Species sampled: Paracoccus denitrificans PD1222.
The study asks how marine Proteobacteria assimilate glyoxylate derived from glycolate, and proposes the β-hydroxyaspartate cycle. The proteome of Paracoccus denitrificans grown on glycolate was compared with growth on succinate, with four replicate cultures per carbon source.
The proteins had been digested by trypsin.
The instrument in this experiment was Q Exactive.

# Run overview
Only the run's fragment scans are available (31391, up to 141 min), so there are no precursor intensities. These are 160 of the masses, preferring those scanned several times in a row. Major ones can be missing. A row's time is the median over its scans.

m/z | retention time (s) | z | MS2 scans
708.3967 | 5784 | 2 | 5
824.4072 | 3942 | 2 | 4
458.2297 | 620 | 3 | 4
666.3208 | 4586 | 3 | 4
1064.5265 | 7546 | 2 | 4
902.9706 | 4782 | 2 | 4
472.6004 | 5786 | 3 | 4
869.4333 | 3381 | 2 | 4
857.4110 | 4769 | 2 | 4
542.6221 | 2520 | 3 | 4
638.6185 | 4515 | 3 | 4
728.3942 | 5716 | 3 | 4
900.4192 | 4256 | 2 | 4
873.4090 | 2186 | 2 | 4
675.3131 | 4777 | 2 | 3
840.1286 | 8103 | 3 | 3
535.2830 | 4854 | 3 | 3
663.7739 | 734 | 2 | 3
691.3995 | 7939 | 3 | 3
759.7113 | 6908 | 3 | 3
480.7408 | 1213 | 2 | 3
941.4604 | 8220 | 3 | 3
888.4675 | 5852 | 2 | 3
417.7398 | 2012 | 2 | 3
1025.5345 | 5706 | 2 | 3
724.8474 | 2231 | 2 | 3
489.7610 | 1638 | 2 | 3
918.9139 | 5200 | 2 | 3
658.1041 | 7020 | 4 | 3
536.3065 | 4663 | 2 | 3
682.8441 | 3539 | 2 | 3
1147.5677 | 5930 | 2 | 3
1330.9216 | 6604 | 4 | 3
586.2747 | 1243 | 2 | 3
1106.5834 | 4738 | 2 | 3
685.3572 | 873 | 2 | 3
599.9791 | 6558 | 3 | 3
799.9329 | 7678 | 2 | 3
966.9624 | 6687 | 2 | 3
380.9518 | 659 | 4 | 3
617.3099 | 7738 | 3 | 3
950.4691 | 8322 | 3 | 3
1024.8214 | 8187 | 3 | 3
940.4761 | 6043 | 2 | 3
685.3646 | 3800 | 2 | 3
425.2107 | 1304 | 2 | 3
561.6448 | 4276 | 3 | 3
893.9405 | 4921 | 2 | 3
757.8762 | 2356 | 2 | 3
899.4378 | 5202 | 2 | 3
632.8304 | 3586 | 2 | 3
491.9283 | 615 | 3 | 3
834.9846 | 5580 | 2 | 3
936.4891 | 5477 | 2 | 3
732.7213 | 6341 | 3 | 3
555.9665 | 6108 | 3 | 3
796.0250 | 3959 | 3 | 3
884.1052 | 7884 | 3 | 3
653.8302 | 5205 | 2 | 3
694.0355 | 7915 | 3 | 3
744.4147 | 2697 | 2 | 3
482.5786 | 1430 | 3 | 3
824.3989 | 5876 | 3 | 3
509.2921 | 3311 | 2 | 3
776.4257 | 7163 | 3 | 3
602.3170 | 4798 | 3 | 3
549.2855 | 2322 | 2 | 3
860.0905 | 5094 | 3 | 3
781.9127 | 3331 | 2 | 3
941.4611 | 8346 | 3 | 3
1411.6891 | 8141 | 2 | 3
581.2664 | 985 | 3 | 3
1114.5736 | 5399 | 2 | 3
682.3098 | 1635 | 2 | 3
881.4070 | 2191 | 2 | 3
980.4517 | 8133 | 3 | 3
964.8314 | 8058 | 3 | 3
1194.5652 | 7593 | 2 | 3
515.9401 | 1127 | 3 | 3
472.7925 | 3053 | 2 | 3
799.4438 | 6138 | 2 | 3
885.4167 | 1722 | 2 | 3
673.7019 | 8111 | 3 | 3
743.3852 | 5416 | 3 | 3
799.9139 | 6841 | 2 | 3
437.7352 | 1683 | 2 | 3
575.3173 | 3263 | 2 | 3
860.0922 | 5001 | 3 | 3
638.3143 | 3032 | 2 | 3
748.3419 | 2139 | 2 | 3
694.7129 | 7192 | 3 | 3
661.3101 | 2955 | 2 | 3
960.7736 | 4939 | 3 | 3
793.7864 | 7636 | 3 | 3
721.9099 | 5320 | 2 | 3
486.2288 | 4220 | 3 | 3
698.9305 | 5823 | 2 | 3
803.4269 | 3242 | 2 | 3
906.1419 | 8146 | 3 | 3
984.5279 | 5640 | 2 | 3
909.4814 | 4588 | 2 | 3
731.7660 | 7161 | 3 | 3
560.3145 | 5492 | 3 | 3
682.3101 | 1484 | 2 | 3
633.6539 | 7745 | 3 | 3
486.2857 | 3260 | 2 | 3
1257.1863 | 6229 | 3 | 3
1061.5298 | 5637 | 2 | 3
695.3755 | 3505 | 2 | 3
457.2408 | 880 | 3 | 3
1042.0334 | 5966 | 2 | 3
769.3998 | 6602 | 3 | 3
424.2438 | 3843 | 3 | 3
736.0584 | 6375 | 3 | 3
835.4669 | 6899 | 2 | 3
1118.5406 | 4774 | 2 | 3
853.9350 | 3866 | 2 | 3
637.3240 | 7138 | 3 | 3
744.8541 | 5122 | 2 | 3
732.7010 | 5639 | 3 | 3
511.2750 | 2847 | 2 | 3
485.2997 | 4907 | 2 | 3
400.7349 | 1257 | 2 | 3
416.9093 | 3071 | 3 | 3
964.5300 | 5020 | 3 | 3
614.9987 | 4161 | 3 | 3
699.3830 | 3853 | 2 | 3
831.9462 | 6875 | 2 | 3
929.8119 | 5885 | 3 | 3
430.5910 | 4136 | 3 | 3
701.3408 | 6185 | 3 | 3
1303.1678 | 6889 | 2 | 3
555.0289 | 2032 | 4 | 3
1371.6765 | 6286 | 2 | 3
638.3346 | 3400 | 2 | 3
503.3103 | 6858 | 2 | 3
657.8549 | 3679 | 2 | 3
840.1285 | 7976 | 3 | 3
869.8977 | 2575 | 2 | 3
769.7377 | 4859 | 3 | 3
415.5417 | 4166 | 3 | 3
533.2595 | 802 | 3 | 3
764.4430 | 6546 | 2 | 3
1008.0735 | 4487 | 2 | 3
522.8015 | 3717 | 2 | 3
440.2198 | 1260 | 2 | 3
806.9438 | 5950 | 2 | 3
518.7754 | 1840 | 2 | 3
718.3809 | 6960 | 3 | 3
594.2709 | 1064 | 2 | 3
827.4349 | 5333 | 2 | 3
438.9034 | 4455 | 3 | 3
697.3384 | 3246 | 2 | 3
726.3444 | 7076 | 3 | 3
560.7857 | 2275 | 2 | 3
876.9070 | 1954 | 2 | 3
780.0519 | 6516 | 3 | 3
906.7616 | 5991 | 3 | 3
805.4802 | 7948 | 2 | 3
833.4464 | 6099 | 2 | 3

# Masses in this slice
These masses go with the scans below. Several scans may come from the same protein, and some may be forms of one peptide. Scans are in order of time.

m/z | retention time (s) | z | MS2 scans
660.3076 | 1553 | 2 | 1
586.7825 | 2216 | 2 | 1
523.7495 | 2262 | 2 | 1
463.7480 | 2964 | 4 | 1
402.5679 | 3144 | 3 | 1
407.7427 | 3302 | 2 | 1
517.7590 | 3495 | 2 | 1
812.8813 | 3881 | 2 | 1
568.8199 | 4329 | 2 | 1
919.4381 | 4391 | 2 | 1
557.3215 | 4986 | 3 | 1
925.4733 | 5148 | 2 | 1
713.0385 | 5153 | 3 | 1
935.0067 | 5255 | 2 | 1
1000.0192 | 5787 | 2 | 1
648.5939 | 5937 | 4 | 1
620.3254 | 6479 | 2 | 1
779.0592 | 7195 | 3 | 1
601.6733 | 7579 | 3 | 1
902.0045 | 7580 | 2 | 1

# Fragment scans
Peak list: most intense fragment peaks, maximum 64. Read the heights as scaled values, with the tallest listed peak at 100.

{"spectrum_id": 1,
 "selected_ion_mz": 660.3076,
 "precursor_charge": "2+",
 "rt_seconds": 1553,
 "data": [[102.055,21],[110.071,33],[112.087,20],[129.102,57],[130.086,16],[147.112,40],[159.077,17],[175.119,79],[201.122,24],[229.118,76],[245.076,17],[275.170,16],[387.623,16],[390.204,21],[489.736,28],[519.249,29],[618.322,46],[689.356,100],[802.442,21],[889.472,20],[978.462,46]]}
Fragment assignments:
175.119: y1 +R
390.204: y3 +SQ
519.249: y4 +E
618.322: y5 +V
689.356: y6 +A
802.442: y7 +L
889.472: y8 +S
245.076: b2 +ED
102.055: a1
201.122: int SL
229.118: int VE
112.087: Imm-R-NH3
Shortlist:
1) EDADSLAVESQR [99%]
Protein: Acetyl-CoA acetyltransferase (Pden_2870, A1B610)

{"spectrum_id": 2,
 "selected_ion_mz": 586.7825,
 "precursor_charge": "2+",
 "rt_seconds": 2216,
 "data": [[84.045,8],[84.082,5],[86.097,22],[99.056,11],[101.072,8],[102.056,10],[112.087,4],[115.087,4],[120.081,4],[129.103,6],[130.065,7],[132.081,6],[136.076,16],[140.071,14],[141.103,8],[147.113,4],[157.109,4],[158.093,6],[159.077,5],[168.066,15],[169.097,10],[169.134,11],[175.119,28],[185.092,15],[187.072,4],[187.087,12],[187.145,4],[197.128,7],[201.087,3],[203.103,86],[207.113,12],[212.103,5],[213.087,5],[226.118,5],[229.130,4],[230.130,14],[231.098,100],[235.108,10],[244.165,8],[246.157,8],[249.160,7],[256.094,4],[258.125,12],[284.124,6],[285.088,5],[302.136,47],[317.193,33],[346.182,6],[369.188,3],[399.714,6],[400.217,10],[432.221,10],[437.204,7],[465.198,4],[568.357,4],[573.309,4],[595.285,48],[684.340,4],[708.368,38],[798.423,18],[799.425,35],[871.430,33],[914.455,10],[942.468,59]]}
Fragment assignments:
175.119: y1 +R
246.157: y2 +A
317.193: y3 +A
432.221: y4 +D
595.285: y5 +Y
708.368: y6 +I
871.430: y7 +Y
942.468: y8 +A
231.098: b2 +TE
302.136: b3 +A
465.198: b4 +Y
157.109: y1-H2O
158.093: y1-NH3
229.130: y2-NH3
213.087: b2-H2O
284.124: b3-H2O
203.103: a2
437.204: a4
159.077: int DA-CO
187.072: int DA
201.087: int EA
207.113: int AY-CO
235.108: int AY
84.045: Imm-E-H2O
86.097: Imm-L/I
102.056: Imm-E
112.087: Imm-R-NH3
136.076: Imm-Y
Shortlist:
1) TEAYIYDAAR [99%]
Protein: Acetyl-CoA acetyltransferase (Pden_2870, A1B610)

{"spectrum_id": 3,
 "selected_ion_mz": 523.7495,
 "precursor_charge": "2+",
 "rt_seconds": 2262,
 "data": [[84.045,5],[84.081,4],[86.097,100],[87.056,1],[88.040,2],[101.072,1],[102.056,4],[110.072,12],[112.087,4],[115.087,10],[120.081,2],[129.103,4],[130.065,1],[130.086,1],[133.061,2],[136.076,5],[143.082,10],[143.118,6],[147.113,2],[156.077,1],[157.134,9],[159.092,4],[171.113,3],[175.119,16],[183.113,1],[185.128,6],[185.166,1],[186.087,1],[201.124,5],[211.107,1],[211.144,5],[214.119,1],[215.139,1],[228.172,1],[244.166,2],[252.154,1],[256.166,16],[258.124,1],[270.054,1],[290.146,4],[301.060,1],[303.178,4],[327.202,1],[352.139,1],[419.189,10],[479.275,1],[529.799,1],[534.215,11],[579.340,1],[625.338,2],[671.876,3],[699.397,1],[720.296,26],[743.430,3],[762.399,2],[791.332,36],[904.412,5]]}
Fragment assignments:
175.119: y1 +R
290.146: y2 +D
419.189: y3 +E
534.215: y4 +D
720.296: y5 +W
791.332: y6 +A
904.412: y7 +I
143.082: b2 +AA
256.166: b3 +I
327.202: b4 +A
352.139: y5-NH3²⁺
115.087: a2
228.172: a3
157.134: int AI-CO
185.128: int AI
258.124: int AW
84.045: Imm-E-H2O
86.097: Imm-L/I
88.040: Imm-D
102.056: Imm-E
112.087: Imm-R-NH3
159.092: Imm-W
Shortlist:
1) AAIAWDEDR [99%]
Protein: Acetyl-CoA acetyltransferase (Pden_2870, A1B610)

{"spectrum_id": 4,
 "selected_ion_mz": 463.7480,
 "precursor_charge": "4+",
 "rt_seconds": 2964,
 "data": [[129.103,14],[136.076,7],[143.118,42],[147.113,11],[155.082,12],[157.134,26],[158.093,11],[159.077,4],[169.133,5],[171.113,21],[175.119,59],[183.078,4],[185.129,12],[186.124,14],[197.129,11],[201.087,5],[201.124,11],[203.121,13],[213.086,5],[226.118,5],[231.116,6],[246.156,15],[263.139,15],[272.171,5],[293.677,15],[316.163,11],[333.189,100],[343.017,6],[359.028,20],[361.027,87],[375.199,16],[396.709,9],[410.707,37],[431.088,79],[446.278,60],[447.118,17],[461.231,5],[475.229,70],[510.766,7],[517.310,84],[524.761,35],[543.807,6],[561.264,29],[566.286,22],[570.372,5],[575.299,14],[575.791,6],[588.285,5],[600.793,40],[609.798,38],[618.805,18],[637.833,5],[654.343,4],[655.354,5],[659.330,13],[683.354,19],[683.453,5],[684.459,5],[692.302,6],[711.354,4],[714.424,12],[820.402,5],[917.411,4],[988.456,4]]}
Fragment assignments:
175.119: y1 +R
246.156: y2 +A
333.189: y3 +S
446.278: y4 +L
517.310: y5 +A
683.354: b7
820.402: b8 +H
410.707: b8²⁺
475.229: b9²⁺ +E
524.761: b10²⁺ +V
618.805: b12²⁺ +TS
158.093: y1-NH3
316.163: y3-NH3
566.286: b11-H2O²⁺
609.798: b12-H2O²⁺
659.330: b13-H2O²⁺
655.354: a7
157.134: int AL-CO
159.077: int SA
185.129: int AL
201.124: int SL
213.086: int PD
Shortlist:
1) GRPDGSLHEVTSVALSAR [99%]
Protein: Acetyl-CoA acetyltransferase (Pden_2870, A1B610)
Further peaks fit a co-eluting peptide: AVMVAGPAMDAAER, charge 3, m/z 463.56; its peaks: b2 171.113, y3 375.199, y5 561.264, y6 692.302, y9 917.411, y10 988.456

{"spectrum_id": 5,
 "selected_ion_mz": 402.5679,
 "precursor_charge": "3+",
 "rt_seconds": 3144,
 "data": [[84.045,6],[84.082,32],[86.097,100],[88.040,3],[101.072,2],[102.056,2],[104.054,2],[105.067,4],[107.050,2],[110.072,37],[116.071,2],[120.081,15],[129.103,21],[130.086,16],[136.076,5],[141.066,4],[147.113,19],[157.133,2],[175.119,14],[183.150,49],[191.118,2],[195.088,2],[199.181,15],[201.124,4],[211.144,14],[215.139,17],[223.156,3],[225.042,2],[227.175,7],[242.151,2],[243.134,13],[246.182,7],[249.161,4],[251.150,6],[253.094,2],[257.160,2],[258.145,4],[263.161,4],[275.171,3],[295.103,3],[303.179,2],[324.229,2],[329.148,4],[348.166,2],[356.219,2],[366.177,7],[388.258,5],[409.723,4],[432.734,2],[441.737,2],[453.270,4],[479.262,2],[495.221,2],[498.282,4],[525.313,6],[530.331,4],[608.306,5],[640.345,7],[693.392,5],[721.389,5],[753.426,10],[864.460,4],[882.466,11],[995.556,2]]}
Fragment assignments:
147.113: y1 +K
275.171: y2 +Q
388.258: y3 +L
525.313: y4 +H
263.161: y4²⁺
640.345: y5 +D
753.426: y6 +I
882.466: y7 +E
441.737: y7²⁺
995.556: y8 +L
498.282: y8²⁺
211.144: b2 +PI
324.229: b3 +L
453.270: b4 +E
409.723: b7²⁺ +IDH
129.103: y1-H2O
130.086: y1-NH3
257.160: y2-H2O
258.145: y2-NH3
864.460: y7-H2O
432.734: y7-H2O²⁺
183.150: a2
199.181: int IL-CO
215.139: int LE-CO
223.156: int HL-CO
227.175: int IL
242.151: int LQ
243.134: int LE
251.150: int HL
253.094: int DH
356.219: int ILE
366.177: int IDH
479.262: int IDHL
495.221: int EIDH
84.045: Imm-E-H2O
84.082: Imm-K-NH3
86.097: Imm-L/I
88.040: Imm-D
101.072: Imm-Q
102.056: Imm-E
110.072: Imm-H
Shortlist:
1) PILEIDHLQK [99%]
Protein: Carbohydrate ABC transporter ATP-binding protein, CUT1 family (Pden_3407, A1B7I4)

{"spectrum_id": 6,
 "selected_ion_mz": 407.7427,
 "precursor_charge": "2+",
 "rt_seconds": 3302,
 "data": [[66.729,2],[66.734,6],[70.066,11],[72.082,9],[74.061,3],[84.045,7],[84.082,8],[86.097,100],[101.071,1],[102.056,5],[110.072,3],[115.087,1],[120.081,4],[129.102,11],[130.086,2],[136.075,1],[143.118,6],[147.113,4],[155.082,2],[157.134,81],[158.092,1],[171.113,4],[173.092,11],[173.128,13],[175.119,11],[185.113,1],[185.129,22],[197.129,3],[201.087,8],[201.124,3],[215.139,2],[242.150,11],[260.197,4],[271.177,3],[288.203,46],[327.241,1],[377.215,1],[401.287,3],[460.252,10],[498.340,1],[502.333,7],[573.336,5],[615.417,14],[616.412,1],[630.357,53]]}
Fragment assignments:
175.119: y1 +R
288.203: y2 +L
460.252: y4 +GD
573.336: y5 +L
630.357: y6 +G
185.129: b2 +AL
242.150: b3 +G
158.092: y1-NH3
271.177: y2-NH3
157.134: a2
143.118: int LG-CO
171.113: int LG
86.097: Imm-L/I
Shortlist:
1) ALGLGDLR [99%]
Protein: Glycerol-3-phosphate acyltransferase (plsY, A1B546)

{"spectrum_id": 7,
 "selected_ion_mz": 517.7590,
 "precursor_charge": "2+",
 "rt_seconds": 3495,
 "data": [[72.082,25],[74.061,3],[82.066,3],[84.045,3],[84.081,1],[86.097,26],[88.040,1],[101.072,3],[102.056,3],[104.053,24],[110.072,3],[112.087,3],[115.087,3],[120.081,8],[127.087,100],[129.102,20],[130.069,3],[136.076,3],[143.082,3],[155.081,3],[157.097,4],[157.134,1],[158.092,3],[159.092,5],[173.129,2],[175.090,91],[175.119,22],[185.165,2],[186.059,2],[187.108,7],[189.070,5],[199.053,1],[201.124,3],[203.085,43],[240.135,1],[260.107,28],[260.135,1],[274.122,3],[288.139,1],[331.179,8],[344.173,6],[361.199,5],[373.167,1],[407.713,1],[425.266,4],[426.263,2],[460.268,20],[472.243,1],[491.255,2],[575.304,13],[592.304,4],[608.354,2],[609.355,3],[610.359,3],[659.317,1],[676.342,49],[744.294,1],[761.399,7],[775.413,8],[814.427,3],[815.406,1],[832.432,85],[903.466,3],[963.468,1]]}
Fragment assignments:
175.119: y1 +R
361.199: y2 +W
460.268: y3 +V
676.342: y5 +TD
775.413: y6 +V
832.432: y7 +G
963.468: y8 +M
203.085: b2 +AM
260.107: b3 +G
158.092: y1-NH3
344.173: y2-NH3
659.317: y5-NH3
814.427: y7-H2O
815.406: y7-NH3
407.713: y7-H2O²⁺
175.090: a2
129.102: int GV-CO
157.097: int GV
173.129: int VT-CO
189.070: int MG
201.124: int VT
288.139: int MGV
72.082: Imm-V
74.061: Imm-T
88.040: Imm-D
104.053: Imm-M
112.087: Imm-R-NH3
159.092: Imm-W
Shortlist:
1) AMGVTDVWR [99%]
Protein: Putative methyltransferase (Pden_2323, A1B4H0)

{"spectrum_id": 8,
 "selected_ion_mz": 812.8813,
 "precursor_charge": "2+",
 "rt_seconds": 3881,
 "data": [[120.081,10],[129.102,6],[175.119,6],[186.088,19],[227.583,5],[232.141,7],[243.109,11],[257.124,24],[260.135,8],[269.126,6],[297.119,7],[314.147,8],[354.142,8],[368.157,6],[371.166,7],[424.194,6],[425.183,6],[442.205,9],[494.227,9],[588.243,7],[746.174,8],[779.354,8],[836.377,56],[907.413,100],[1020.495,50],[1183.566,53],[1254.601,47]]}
Fragment assignments:
175.119: y1 +R
232.141: y2 +G
779.354: y7
836.377: y8 +G
907.413: y9 +A
1020.495: y10 +I
1183.566: y11 +Y
1254.601: y12 +A
186.088: b3 +GGA
243.109: b4 +G
371.166: b5 +Q
442.205: b6 +A
354.142: b5-NH3
424.194: b6-H2O
588.243: b7-NH3
257.124: int AGQ
314.147: int GAGQ
Shortlist:
1) GGAGQAYIAGGVEMMGR [99%]
Protein: Acetyl-CoA acetyltransferase (Pden_2870, A1B610)

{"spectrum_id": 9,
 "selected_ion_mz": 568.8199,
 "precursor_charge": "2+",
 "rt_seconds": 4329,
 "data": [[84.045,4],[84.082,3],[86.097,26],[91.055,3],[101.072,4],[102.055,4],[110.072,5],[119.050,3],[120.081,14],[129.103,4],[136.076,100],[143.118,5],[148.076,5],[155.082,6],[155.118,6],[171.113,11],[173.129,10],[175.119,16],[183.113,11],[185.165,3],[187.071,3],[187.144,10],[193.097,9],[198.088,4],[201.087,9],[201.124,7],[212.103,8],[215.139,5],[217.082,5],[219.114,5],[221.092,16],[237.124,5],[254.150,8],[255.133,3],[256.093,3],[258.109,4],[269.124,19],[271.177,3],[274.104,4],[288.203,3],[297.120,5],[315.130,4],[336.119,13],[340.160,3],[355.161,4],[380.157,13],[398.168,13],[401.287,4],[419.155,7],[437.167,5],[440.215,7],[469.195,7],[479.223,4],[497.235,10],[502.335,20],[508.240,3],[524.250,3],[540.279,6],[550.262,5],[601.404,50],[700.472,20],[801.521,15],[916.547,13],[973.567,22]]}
Fragment assignments:
175.119: y1 +R
288.203: y2 +L
401.287: y3 +L
502.335: y4 +T
601.404: y5 +V
700.472: y6 +V
801.521: y7 +T
916.547: y8 +D
973.567: y9 +G
221.092: b2 +YG
336.119: b3 +D
437.167: b4 +T
271.177: y2-NH3
419.155: b4-H2O
193.097: a2
173.129: int TV-CO
183.113: int TV-H2O
187.144: int TL-CO
201.124: int TV
215.139: int TL
217.082: int DT
256.093: int GDT-H2O
274.104: int GDT
86.097: Imm-L/I
136.076: Imm-Y
Shortlist:
1) YGDTVVTLLR [99%]
Protein: Putative methyltransferase (Pden_2323, A1B4H0)

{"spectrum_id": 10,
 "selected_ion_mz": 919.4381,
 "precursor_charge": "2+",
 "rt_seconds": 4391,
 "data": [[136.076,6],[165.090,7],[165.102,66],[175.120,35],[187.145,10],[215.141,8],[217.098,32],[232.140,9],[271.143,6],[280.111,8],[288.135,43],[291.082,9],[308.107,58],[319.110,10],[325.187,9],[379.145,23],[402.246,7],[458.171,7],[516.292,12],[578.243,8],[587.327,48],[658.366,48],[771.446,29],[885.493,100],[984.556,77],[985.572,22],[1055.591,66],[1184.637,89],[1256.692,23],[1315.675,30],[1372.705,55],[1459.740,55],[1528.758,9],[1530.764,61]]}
Fragment assignments:
175.120: y1 +R
402.246: y3 +QV
516.292: y4 +N
587.327: y5 +A
658.366: y6 +A
771.446: y7 +L
885.493: y8 +N
984.556: y9 +V
1055.591: y10 +A
1184.637: y11 +E
1315.675: y12 +M
1372.705: y13 +G
1459.740: y14 +S
1530.764: y15 +A
308.107: b2 +FC[Carbamidomethyl]
379.145: b3 +A
280.111: a2
319.110: int C[Carbamidomethyl]AS
Shortlist:
1) FC[Carbamidomethyl]ASGMEAVNLAANQVR [99%]
Protein: Acetyl-CoA acetyltransferase (Pden_2870, A1B610)

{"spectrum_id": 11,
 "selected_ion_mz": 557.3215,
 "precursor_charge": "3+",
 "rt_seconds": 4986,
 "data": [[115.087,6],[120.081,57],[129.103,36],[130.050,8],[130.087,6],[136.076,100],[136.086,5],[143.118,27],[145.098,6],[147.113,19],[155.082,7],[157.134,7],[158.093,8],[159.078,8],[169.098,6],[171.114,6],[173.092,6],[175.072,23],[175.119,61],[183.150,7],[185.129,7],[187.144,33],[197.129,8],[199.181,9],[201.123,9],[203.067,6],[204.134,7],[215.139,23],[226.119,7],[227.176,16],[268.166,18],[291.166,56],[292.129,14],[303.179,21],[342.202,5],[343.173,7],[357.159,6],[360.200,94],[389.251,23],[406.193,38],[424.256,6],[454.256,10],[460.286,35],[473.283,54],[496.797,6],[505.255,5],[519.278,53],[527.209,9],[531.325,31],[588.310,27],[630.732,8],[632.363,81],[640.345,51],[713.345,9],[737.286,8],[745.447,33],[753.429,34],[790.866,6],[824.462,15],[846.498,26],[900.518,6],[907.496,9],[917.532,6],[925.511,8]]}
Fragment assignments:
147.113: y1 +K
204.134: y2 +G
291.166: y3 +S
406.193: y4 +D
519.278: y5 +L
632.363: y6 +L
745.447: y7 +L
846.498: y8 +T
917.532: y9 +A
159.078: b2 +TG
640.345: b7
753.429: b8 +L
824.462: b9 +A
925.511: b10 +T
129.103: y1-H2O
130.087: y1-NH3
907.496: b10-H2O
454.256: b10-H2O²⁺
342.202: int LLD
424.256: int PAALA
Shortlist:
1) TGNKPAALATLLLDSGK [99%]
Protein: Glycerol-3-phosphate acyltransferase (plsY, A1B546)

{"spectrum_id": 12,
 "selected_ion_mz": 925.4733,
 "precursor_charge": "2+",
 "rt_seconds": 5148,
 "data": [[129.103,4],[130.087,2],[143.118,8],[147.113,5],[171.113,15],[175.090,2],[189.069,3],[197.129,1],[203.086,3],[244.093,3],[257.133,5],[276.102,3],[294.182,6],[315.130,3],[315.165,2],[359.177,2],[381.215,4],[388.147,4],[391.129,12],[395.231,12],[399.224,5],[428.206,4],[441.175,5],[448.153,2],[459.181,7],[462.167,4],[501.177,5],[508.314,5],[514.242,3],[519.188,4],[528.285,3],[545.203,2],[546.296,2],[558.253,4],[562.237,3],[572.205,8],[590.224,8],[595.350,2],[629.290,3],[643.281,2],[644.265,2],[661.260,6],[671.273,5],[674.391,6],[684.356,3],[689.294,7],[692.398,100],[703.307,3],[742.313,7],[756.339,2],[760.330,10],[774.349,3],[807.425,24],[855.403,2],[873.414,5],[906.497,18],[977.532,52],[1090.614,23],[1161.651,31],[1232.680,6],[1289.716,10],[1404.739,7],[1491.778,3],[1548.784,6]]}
Fragment assignments:
147.113: y1 +K
294.182: y2 +F
395.231: y3 +T
508.314: y4 +L
595.350: y5 +S
692.398: y6 +P
807.425: y7 +D
906.497: y8 +V
977.532: y9 +A
1090.614: y10 +I
1161.651: y11 +A
1232.680: y12 +A
1289.716: y13 +G
1404.739: y14 +D
1491.778: y15 +S
1548.784: y16 +G
171.113: b2 +VA
359.177: b4 +MG
689.294: b8
760.330: b9 +A
873.414: b10 +I
129.103: y1-H2O
130.087: y1-NH3
674.391: y6-H2O
742.313: b9-H2O
855.403: b10-H2O
143.118: a2
175.090: int AM-CO
189.069: int MG
203.086: int AM
244.093: int DGA
276.102: int MGS
315.130: int DGAA
391.129: int MGSD
399.224: int IAVD
546.296: int PSLTF
Shortlist:
1) VAMGSDGAAIAVDPSLTFK [99%]
Protein: Acetyl-CoA acetyltransferase (Pden_2870, A1B610)

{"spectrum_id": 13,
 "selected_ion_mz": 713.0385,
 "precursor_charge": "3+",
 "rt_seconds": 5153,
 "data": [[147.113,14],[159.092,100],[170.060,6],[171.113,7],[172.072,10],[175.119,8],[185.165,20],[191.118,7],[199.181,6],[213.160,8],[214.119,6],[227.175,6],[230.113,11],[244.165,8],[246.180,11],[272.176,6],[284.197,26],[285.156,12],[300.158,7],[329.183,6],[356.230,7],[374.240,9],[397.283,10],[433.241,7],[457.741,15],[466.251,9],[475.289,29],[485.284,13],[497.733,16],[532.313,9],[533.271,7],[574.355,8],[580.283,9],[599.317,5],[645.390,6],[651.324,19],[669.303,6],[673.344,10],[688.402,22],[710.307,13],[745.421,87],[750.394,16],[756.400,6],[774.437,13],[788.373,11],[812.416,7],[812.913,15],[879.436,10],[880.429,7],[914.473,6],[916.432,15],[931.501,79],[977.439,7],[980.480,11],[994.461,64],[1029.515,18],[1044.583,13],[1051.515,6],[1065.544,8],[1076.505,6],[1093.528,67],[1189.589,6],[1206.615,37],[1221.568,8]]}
Fragment assignments:
147.113: y1 +K
246.180: y2 +V
374.240: y3 +Q
475.289: y4 +T
574.355: y5 +V
688.402: y6 +N
745.421: y7 +G
931.501: y8 +W
466.251: y8²⁺
1044.583: y9 +I
172.072: b2 +NG
285.156: b3 +L
580.283: b6 +TGH
651.324: b7 +A
750.394: b8 +V
879.436: b9 +E
994.461: b10 +D
497.733: b10²⁺
1093.528: b11 +V
1206.615: b12 +I
356.230: y3-H2O
914.473: y8-NH3
457.741: y8-NH3²⁺
977.439: b10-NH3
1076.505: b11-NH3
1189.589: b12-NH3
171.113: int GL
185.165: int VI-CO
213.160: int VI
214.119: int NV
230.113: int TQ
300.158: int AVE
329.183: int VTQ
159.092: Imm-W
Shortlist:
1) NGLTGHAVEDVIWGNVTQVK [99%]
Protein: Acetyl-CoA acetyltransferase (Pden_2870, A1B610)

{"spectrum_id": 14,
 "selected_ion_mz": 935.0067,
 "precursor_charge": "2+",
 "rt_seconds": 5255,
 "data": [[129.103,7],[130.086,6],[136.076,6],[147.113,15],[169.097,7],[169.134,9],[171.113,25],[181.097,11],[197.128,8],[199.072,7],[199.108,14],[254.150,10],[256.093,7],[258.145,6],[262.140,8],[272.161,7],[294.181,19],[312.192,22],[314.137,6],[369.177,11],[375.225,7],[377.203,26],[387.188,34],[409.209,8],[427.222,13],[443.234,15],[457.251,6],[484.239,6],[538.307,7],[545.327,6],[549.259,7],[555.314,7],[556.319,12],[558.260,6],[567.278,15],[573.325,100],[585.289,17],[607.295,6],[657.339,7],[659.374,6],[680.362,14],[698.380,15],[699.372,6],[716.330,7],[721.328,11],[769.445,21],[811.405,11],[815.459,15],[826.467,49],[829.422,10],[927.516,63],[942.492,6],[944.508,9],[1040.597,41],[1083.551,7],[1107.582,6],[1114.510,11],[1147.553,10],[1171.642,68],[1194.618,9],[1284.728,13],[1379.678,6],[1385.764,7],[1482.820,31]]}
Fragment assignments:
147.113: y1 +K
377.203: y3 +TE
573.325: y5 +PV
769.445: y7 +PV
826.467: y8 +G
927.516: y9 +T
1040.597: y10 +L
1171.642: y11 +M
1284.728: y12 +I
1385.764: y13 +T
1482.820: y14 +P
171.113: b2 +IG
272.161: b3 +T
387.188: b4 +D
484.239: b5 +P
585.289: b6 +T
698.380: b7 +I
829.422: b8 +M
942.492: b9 +L
129.103: y1-H2O
130.086: y1-NH3
258.145: y2-H2O
555.314: y5-H2O
254.150: b3-H2O
369.177: b4-H2O
567.278: b6-H2O
680.362: b7-H2O
811.405: b8-H2O
169.134: int PV-CO
181.097: int PT-H2O
197.128: int PV
199.108: int PT
294.181: int PVP
312.192: int PTI
314.137: int TDP
427.222: int DPTI
443.234: int PTIM
556.319: int PTIML
Shortlist:
1) IGTDPTIMLTGPVPVTEK [99%]
Protein: Acetyl-CoA acetyltransferase (Pden_2870, A1B610)

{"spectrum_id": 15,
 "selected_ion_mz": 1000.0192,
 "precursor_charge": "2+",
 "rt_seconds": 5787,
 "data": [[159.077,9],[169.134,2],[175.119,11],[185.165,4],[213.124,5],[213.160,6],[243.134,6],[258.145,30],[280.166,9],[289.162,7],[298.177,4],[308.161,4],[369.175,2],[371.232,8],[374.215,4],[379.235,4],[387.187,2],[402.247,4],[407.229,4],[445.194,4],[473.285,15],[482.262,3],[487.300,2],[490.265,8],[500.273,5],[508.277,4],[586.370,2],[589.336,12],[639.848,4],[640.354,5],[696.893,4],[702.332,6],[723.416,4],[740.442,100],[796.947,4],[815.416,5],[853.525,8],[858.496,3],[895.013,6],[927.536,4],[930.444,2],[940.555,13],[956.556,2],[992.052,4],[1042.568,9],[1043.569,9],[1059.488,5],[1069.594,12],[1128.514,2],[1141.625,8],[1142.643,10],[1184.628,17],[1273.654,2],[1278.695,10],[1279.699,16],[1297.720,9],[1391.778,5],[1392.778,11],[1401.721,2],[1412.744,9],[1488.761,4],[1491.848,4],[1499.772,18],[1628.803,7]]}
Fragment assignments:
175.119: y1 +R
289.162: y2 +N
402.247: y3 +I
473.285: y4 +A
586.370: y5 +L
740.442: y7 +PG
853.525: y8 +I
940.555: y9 +S
1069.594: y10 +E
1184.628: y11 +D
1297.720: y12 +L
1412.744: y13 +D
1499.772: y14 +S
1628.803: y15 +E
159.077: b2 +SA
258.145: b3 +V
371.232: b4 +L
500.273: b5 +E
702.332: b7 +SD
815.416: b8 +L
930.444: b9 +D
1059.488: b10 +E
723.416: y7-NH3
1279.699: y12-H2O
640.354: y12-H2O²⁺
482.262: b5-H2O
1128.514: b11-H2O
185.165: int VL-CO
213.160: int VL
243.134: int LE
280.166: int SIP-H2O
298.177: int SIP
445.194: int LESD
Shortlist:
1) SAVLESDLDESIPGLAINR [99%]
Protein: Acetyl-CoA acetyltransferase (Pden_2870, A1B610)

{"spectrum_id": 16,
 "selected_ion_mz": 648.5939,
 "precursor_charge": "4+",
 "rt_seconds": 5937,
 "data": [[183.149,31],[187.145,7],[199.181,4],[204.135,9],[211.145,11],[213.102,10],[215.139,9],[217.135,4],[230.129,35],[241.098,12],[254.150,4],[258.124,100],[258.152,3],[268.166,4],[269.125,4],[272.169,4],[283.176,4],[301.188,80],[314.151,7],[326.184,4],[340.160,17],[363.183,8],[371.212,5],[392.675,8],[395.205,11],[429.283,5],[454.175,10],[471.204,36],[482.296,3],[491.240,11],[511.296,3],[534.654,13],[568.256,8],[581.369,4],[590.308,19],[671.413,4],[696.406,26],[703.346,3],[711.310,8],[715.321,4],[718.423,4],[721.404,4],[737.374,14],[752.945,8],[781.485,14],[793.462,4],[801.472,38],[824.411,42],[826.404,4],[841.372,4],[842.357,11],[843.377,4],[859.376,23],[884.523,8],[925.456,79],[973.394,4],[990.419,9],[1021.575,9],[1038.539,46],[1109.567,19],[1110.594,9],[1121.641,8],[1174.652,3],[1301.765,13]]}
Fragment assignments:
204.135: y2 +GK
301.188: y3 +P
429.283: y4 +K
671.413: y6 +EL
884.523: y8 +NV
1021.575: y9 +H
511.296: y9²⁺
696.406: y13²⁺
752.945: y14²⁺ +I
801.472: y15²⁺ +P
534.654: y15³⁺
269.125: b3 +PGN
340.160: b4 +A
471.204: b5 +M
568.256: b6 +P
715.321: b7 +F
859.376: b9 +SG
990.419: b10 +M
283.176: y3-H2O
454.175: b5-NH3
841.372: b9-H2O
842.357: b9-NH3
973.394: b10-NH3
268.166: int PIG
482.296: int PIGTI
581.369: int PIGTIV
Shortlist:
1) PGNAMPFSGMPIGTIVHNVELKPGK [90%]

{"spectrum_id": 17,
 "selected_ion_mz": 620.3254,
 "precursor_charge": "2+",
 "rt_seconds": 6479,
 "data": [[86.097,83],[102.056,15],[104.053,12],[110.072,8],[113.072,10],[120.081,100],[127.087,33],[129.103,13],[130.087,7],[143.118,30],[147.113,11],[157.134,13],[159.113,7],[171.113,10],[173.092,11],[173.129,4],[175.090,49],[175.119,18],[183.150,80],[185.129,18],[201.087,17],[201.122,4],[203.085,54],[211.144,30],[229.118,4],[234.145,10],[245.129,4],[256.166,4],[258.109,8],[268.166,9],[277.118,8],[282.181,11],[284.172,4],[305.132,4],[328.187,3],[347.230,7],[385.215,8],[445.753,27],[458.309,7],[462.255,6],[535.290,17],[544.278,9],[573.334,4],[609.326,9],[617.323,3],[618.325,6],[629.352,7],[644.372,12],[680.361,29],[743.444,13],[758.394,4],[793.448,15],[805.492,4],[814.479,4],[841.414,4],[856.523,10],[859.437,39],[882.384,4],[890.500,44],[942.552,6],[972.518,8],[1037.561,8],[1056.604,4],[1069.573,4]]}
Fragment assignments:
147.113: y1 +K
234.145: y2 +S
347.230: y3 +L
462.255: y4 +D
609.326: y5 +F
680.361: y6 +A
793.448: y7 +L
890.500: y8 +P
445.753: y8²⁺
1037.561: y9 +F
203.085: b2 +AM
129.103: y1-H2O
130.087: y1-NH3
175.090: a2
157.134: int LA-CO
173.129: int LS-CO
183.150: int PL-CO
185.129: int LA
201.122: int LS
211.144: int PL
229.118: int DL
245.129: int FP
282.181: int PLA
544.278: int PLAFD
86.097: Imm-L/I
104.053: Imm-M
120.081: Imm-F
Shortlist:
1) AMFPLAFDLSK [99%]
Protein: Carbohydrate ABC transporter ATP-binding protein, CUT1 family (Pden_3407, A1B7I4)

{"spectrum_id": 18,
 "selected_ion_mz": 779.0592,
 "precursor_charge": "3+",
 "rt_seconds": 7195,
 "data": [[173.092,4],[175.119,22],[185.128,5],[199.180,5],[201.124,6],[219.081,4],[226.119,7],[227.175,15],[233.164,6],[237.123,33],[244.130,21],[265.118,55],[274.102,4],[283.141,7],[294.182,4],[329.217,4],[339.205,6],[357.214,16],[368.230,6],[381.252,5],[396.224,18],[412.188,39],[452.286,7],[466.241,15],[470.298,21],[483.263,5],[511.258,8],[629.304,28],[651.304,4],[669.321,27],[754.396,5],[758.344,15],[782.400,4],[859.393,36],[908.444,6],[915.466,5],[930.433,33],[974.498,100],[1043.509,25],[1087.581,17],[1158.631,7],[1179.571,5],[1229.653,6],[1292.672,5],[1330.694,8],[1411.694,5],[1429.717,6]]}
Fragment assignments:
175.119: y1 +R
466.241: y4 +GFS
629.304: y5 +Y
758.344: y6 +E
859.393: y7 +T
930.433: y8 +A
1043.509: y9 +I
265.118: b2 +TY
412.188: b3 +F
511.258: b4 +V
1179.571: b11
1411.694: y13-H2O
237.123: a2
483.263: a4
173.092: int AT
185.128: int IA
199.180: int II-CO
201.124: int IS
226.119: int PQ
227.175: int II
274.102: int SAD
283.141: int PQG
396.224: int PQGI
Shortlist:
1) TYFVPQGISADIIATEYGFSR [99%]
Protein: Acetyl-CoA acetyltransferase (Pden_2870, A1B610)

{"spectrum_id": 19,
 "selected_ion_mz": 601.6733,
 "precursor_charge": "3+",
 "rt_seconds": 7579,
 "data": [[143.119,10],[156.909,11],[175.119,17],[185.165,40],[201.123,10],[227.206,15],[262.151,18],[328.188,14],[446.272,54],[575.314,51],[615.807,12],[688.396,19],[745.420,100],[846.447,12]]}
Fragment assignments:
175.119: y1 +R
262.151: y2 +S
446.272: y4 +AL
575.314: y5 +E
688.396: y6 +L
745.420: y7 +G
328.188: b3 +VLD
185.165: a2
201.123: int LS
Shortlist:
1) VLDLFAGTGALGLEALSR [90%]
Protein: Putative methyltransferase (Pden_2323, A1B4H0)

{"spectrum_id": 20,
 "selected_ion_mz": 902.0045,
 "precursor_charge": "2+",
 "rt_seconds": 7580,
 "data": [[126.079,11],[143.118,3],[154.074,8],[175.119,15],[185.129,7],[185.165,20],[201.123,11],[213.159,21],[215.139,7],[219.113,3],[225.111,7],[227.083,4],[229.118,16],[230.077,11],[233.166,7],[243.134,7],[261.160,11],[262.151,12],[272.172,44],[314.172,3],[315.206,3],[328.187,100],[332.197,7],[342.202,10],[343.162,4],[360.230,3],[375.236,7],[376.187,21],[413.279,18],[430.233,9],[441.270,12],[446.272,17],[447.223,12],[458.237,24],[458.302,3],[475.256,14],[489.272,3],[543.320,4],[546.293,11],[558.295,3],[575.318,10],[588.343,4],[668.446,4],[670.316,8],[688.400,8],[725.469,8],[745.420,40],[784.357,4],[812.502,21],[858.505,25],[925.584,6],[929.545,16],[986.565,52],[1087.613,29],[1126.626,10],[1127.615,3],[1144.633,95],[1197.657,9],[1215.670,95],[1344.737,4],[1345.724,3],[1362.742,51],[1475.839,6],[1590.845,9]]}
The same neutral mass as scan 19, at another charge and at about the same time. Recurring here: scan 19's b3, y1, y2, y4, y5, y6 and y7.
Fragment assignments:
175.119: y1 +R
262.151: y2 +S
375.236: y3 +L
446.272: y4 +A
575.318: y5 +E
688.400: y6 +L
745.420: y7 +G
858.505: y8 +L
929.545: y9 +A
986.565: y10 +G
1087.613: y11 +T
1144.633: y12 +G
1215.670: y13 +A
1362.742: y14 +F
1590.845: y16 +DL
213.159: b2 +VL
328.187: b3 +D
441.270: b4 +L
588.343: b5 +F
1126.626: y12-H2O
1127.615: y12-NH3
1197.657: y13-H2O
1344.737: y14-H2O
1345.724: y14-NH3
185.165: a2
413.279: a4
185.129: int AL
201.123: int LS
215.139: int LE-CO
219.113: int FA
229.118: int LD
233.166: int LF-CO
243.134: int LE
261.160: int LF
314.172: int LEA
332.197: int LFA
342.202: int LDL
376.187: int DLF
447.223: int DLFA
489.272: int LDLF
Shortlist:
1) VLDLFAGTGALGLEALSR [99%]
Protein: Putative methyltransferase (Pden_2323, A1B4H0)

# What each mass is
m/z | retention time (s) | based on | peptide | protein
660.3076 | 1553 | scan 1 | EDADSLAVESQR | Acetyl-CoA acetyltransferase (A1B610)
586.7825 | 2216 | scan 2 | TEAYIYDAAR | Acetyl-CoA acetyltransferase (A1B610)
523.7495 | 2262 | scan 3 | AAIAWDEDR | Acetyl-CoA acetyltransferase (A1B610)
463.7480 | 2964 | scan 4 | GRPDGSLHEVTSVALSAR | Acetyl-CoA acetyltransferase (A1B610)
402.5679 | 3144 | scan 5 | PILEIDHLQK | Carbohydrate ABC transporter ATP-binding protein, CUT1 family (A1B7I4)
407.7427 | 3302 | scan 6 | ALGLGDLR | plsY
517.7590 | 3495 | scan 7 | AMGVTDVWR | Putative methyltransferase (A1B4H0)
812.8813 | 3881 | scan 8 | GGAGQAYIAGGVEMMGR | Acetyl-CoA acetyltransferase (A1B610)
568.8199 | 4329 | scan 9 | YGDTVVTLLR | Putative methyltransferase (A1B4H0)
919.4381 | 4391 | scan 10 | FC[Carbamidomethyl]ASGMEAVNLAANQVR | Acetyl-CoA acetyltransferase (A1B610)
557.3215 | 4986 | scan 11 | TGNKPAALATLLLDSGK | plsY
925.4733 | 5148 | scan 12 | VAMGSDGAAIAVDPSLTFK | Acetyl-CoA acetyltransferase (A1B610)
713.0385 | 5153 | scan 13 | NGLTGHAVEDVIWGNVTQVK | Acetyl-CoA acetyltransferase (A1B610)
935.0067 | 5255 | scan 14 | IGTDPTIMLTGPVPVTEK | Acetyl-CoA acetyltransferase (A1B610)
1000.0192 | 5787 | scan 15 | SAVLESDLDESIPGLAINR | Acetyl-CoA acetyltransferase (A1B610)
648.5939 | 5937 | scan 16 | PGNAMPFSGMPIGTIVHNVELKPGK | -
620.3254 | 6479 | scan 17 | AMFPLAFDLSK | Carbohydrate ABC transporter ATP-binding protein, CUT1 family (A1B7I4)
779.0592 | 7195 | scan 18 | TYFVPQGISADIIATEYGFSR | Acetyl-CoA acetyltransferase (A1B610)
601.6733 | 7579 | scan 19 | VLDLFAGTGALGLEALSR | Putative methyltransferase (A1B4H0)
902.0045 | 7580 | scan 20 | VLDLFAGTGALGLEALSR | Putative methyltransferase (A1B4H0)

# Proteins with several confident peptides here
- Scans 1, 2, 3, 4, 8, 10, 12, 13, 14, 15 and 18: 11 peptides of Acetyl-CoA acetyltransferase (Pden_2870, A1B610). These scans cover residues 2-11, 17-34, 43-62, 71-175, 177-185 and 292-309 of its 403 residues.
- Scans 5 and 17: 2 peptides of Carbohydrate ABC transporter ATP-binding protein, CUT1 family (Pden_3407, A1B7I4). These scans cover residues 2-11 and 345-355 of its 368 residues.
- Scans 6 and 11: 2 peptides of Glycerol-3-phosphate acyltransferase (plsY, A1B546). These scans cover residues 25-32 and 47-63 of its 194 residues.
- Scans 7, 9, 19 and 20: 3 peptides of Putative methyltransferase (Pden_2323, A1B4H0). These scans cover residues 54-71, 98-106 and 175-184 of its 198 residues.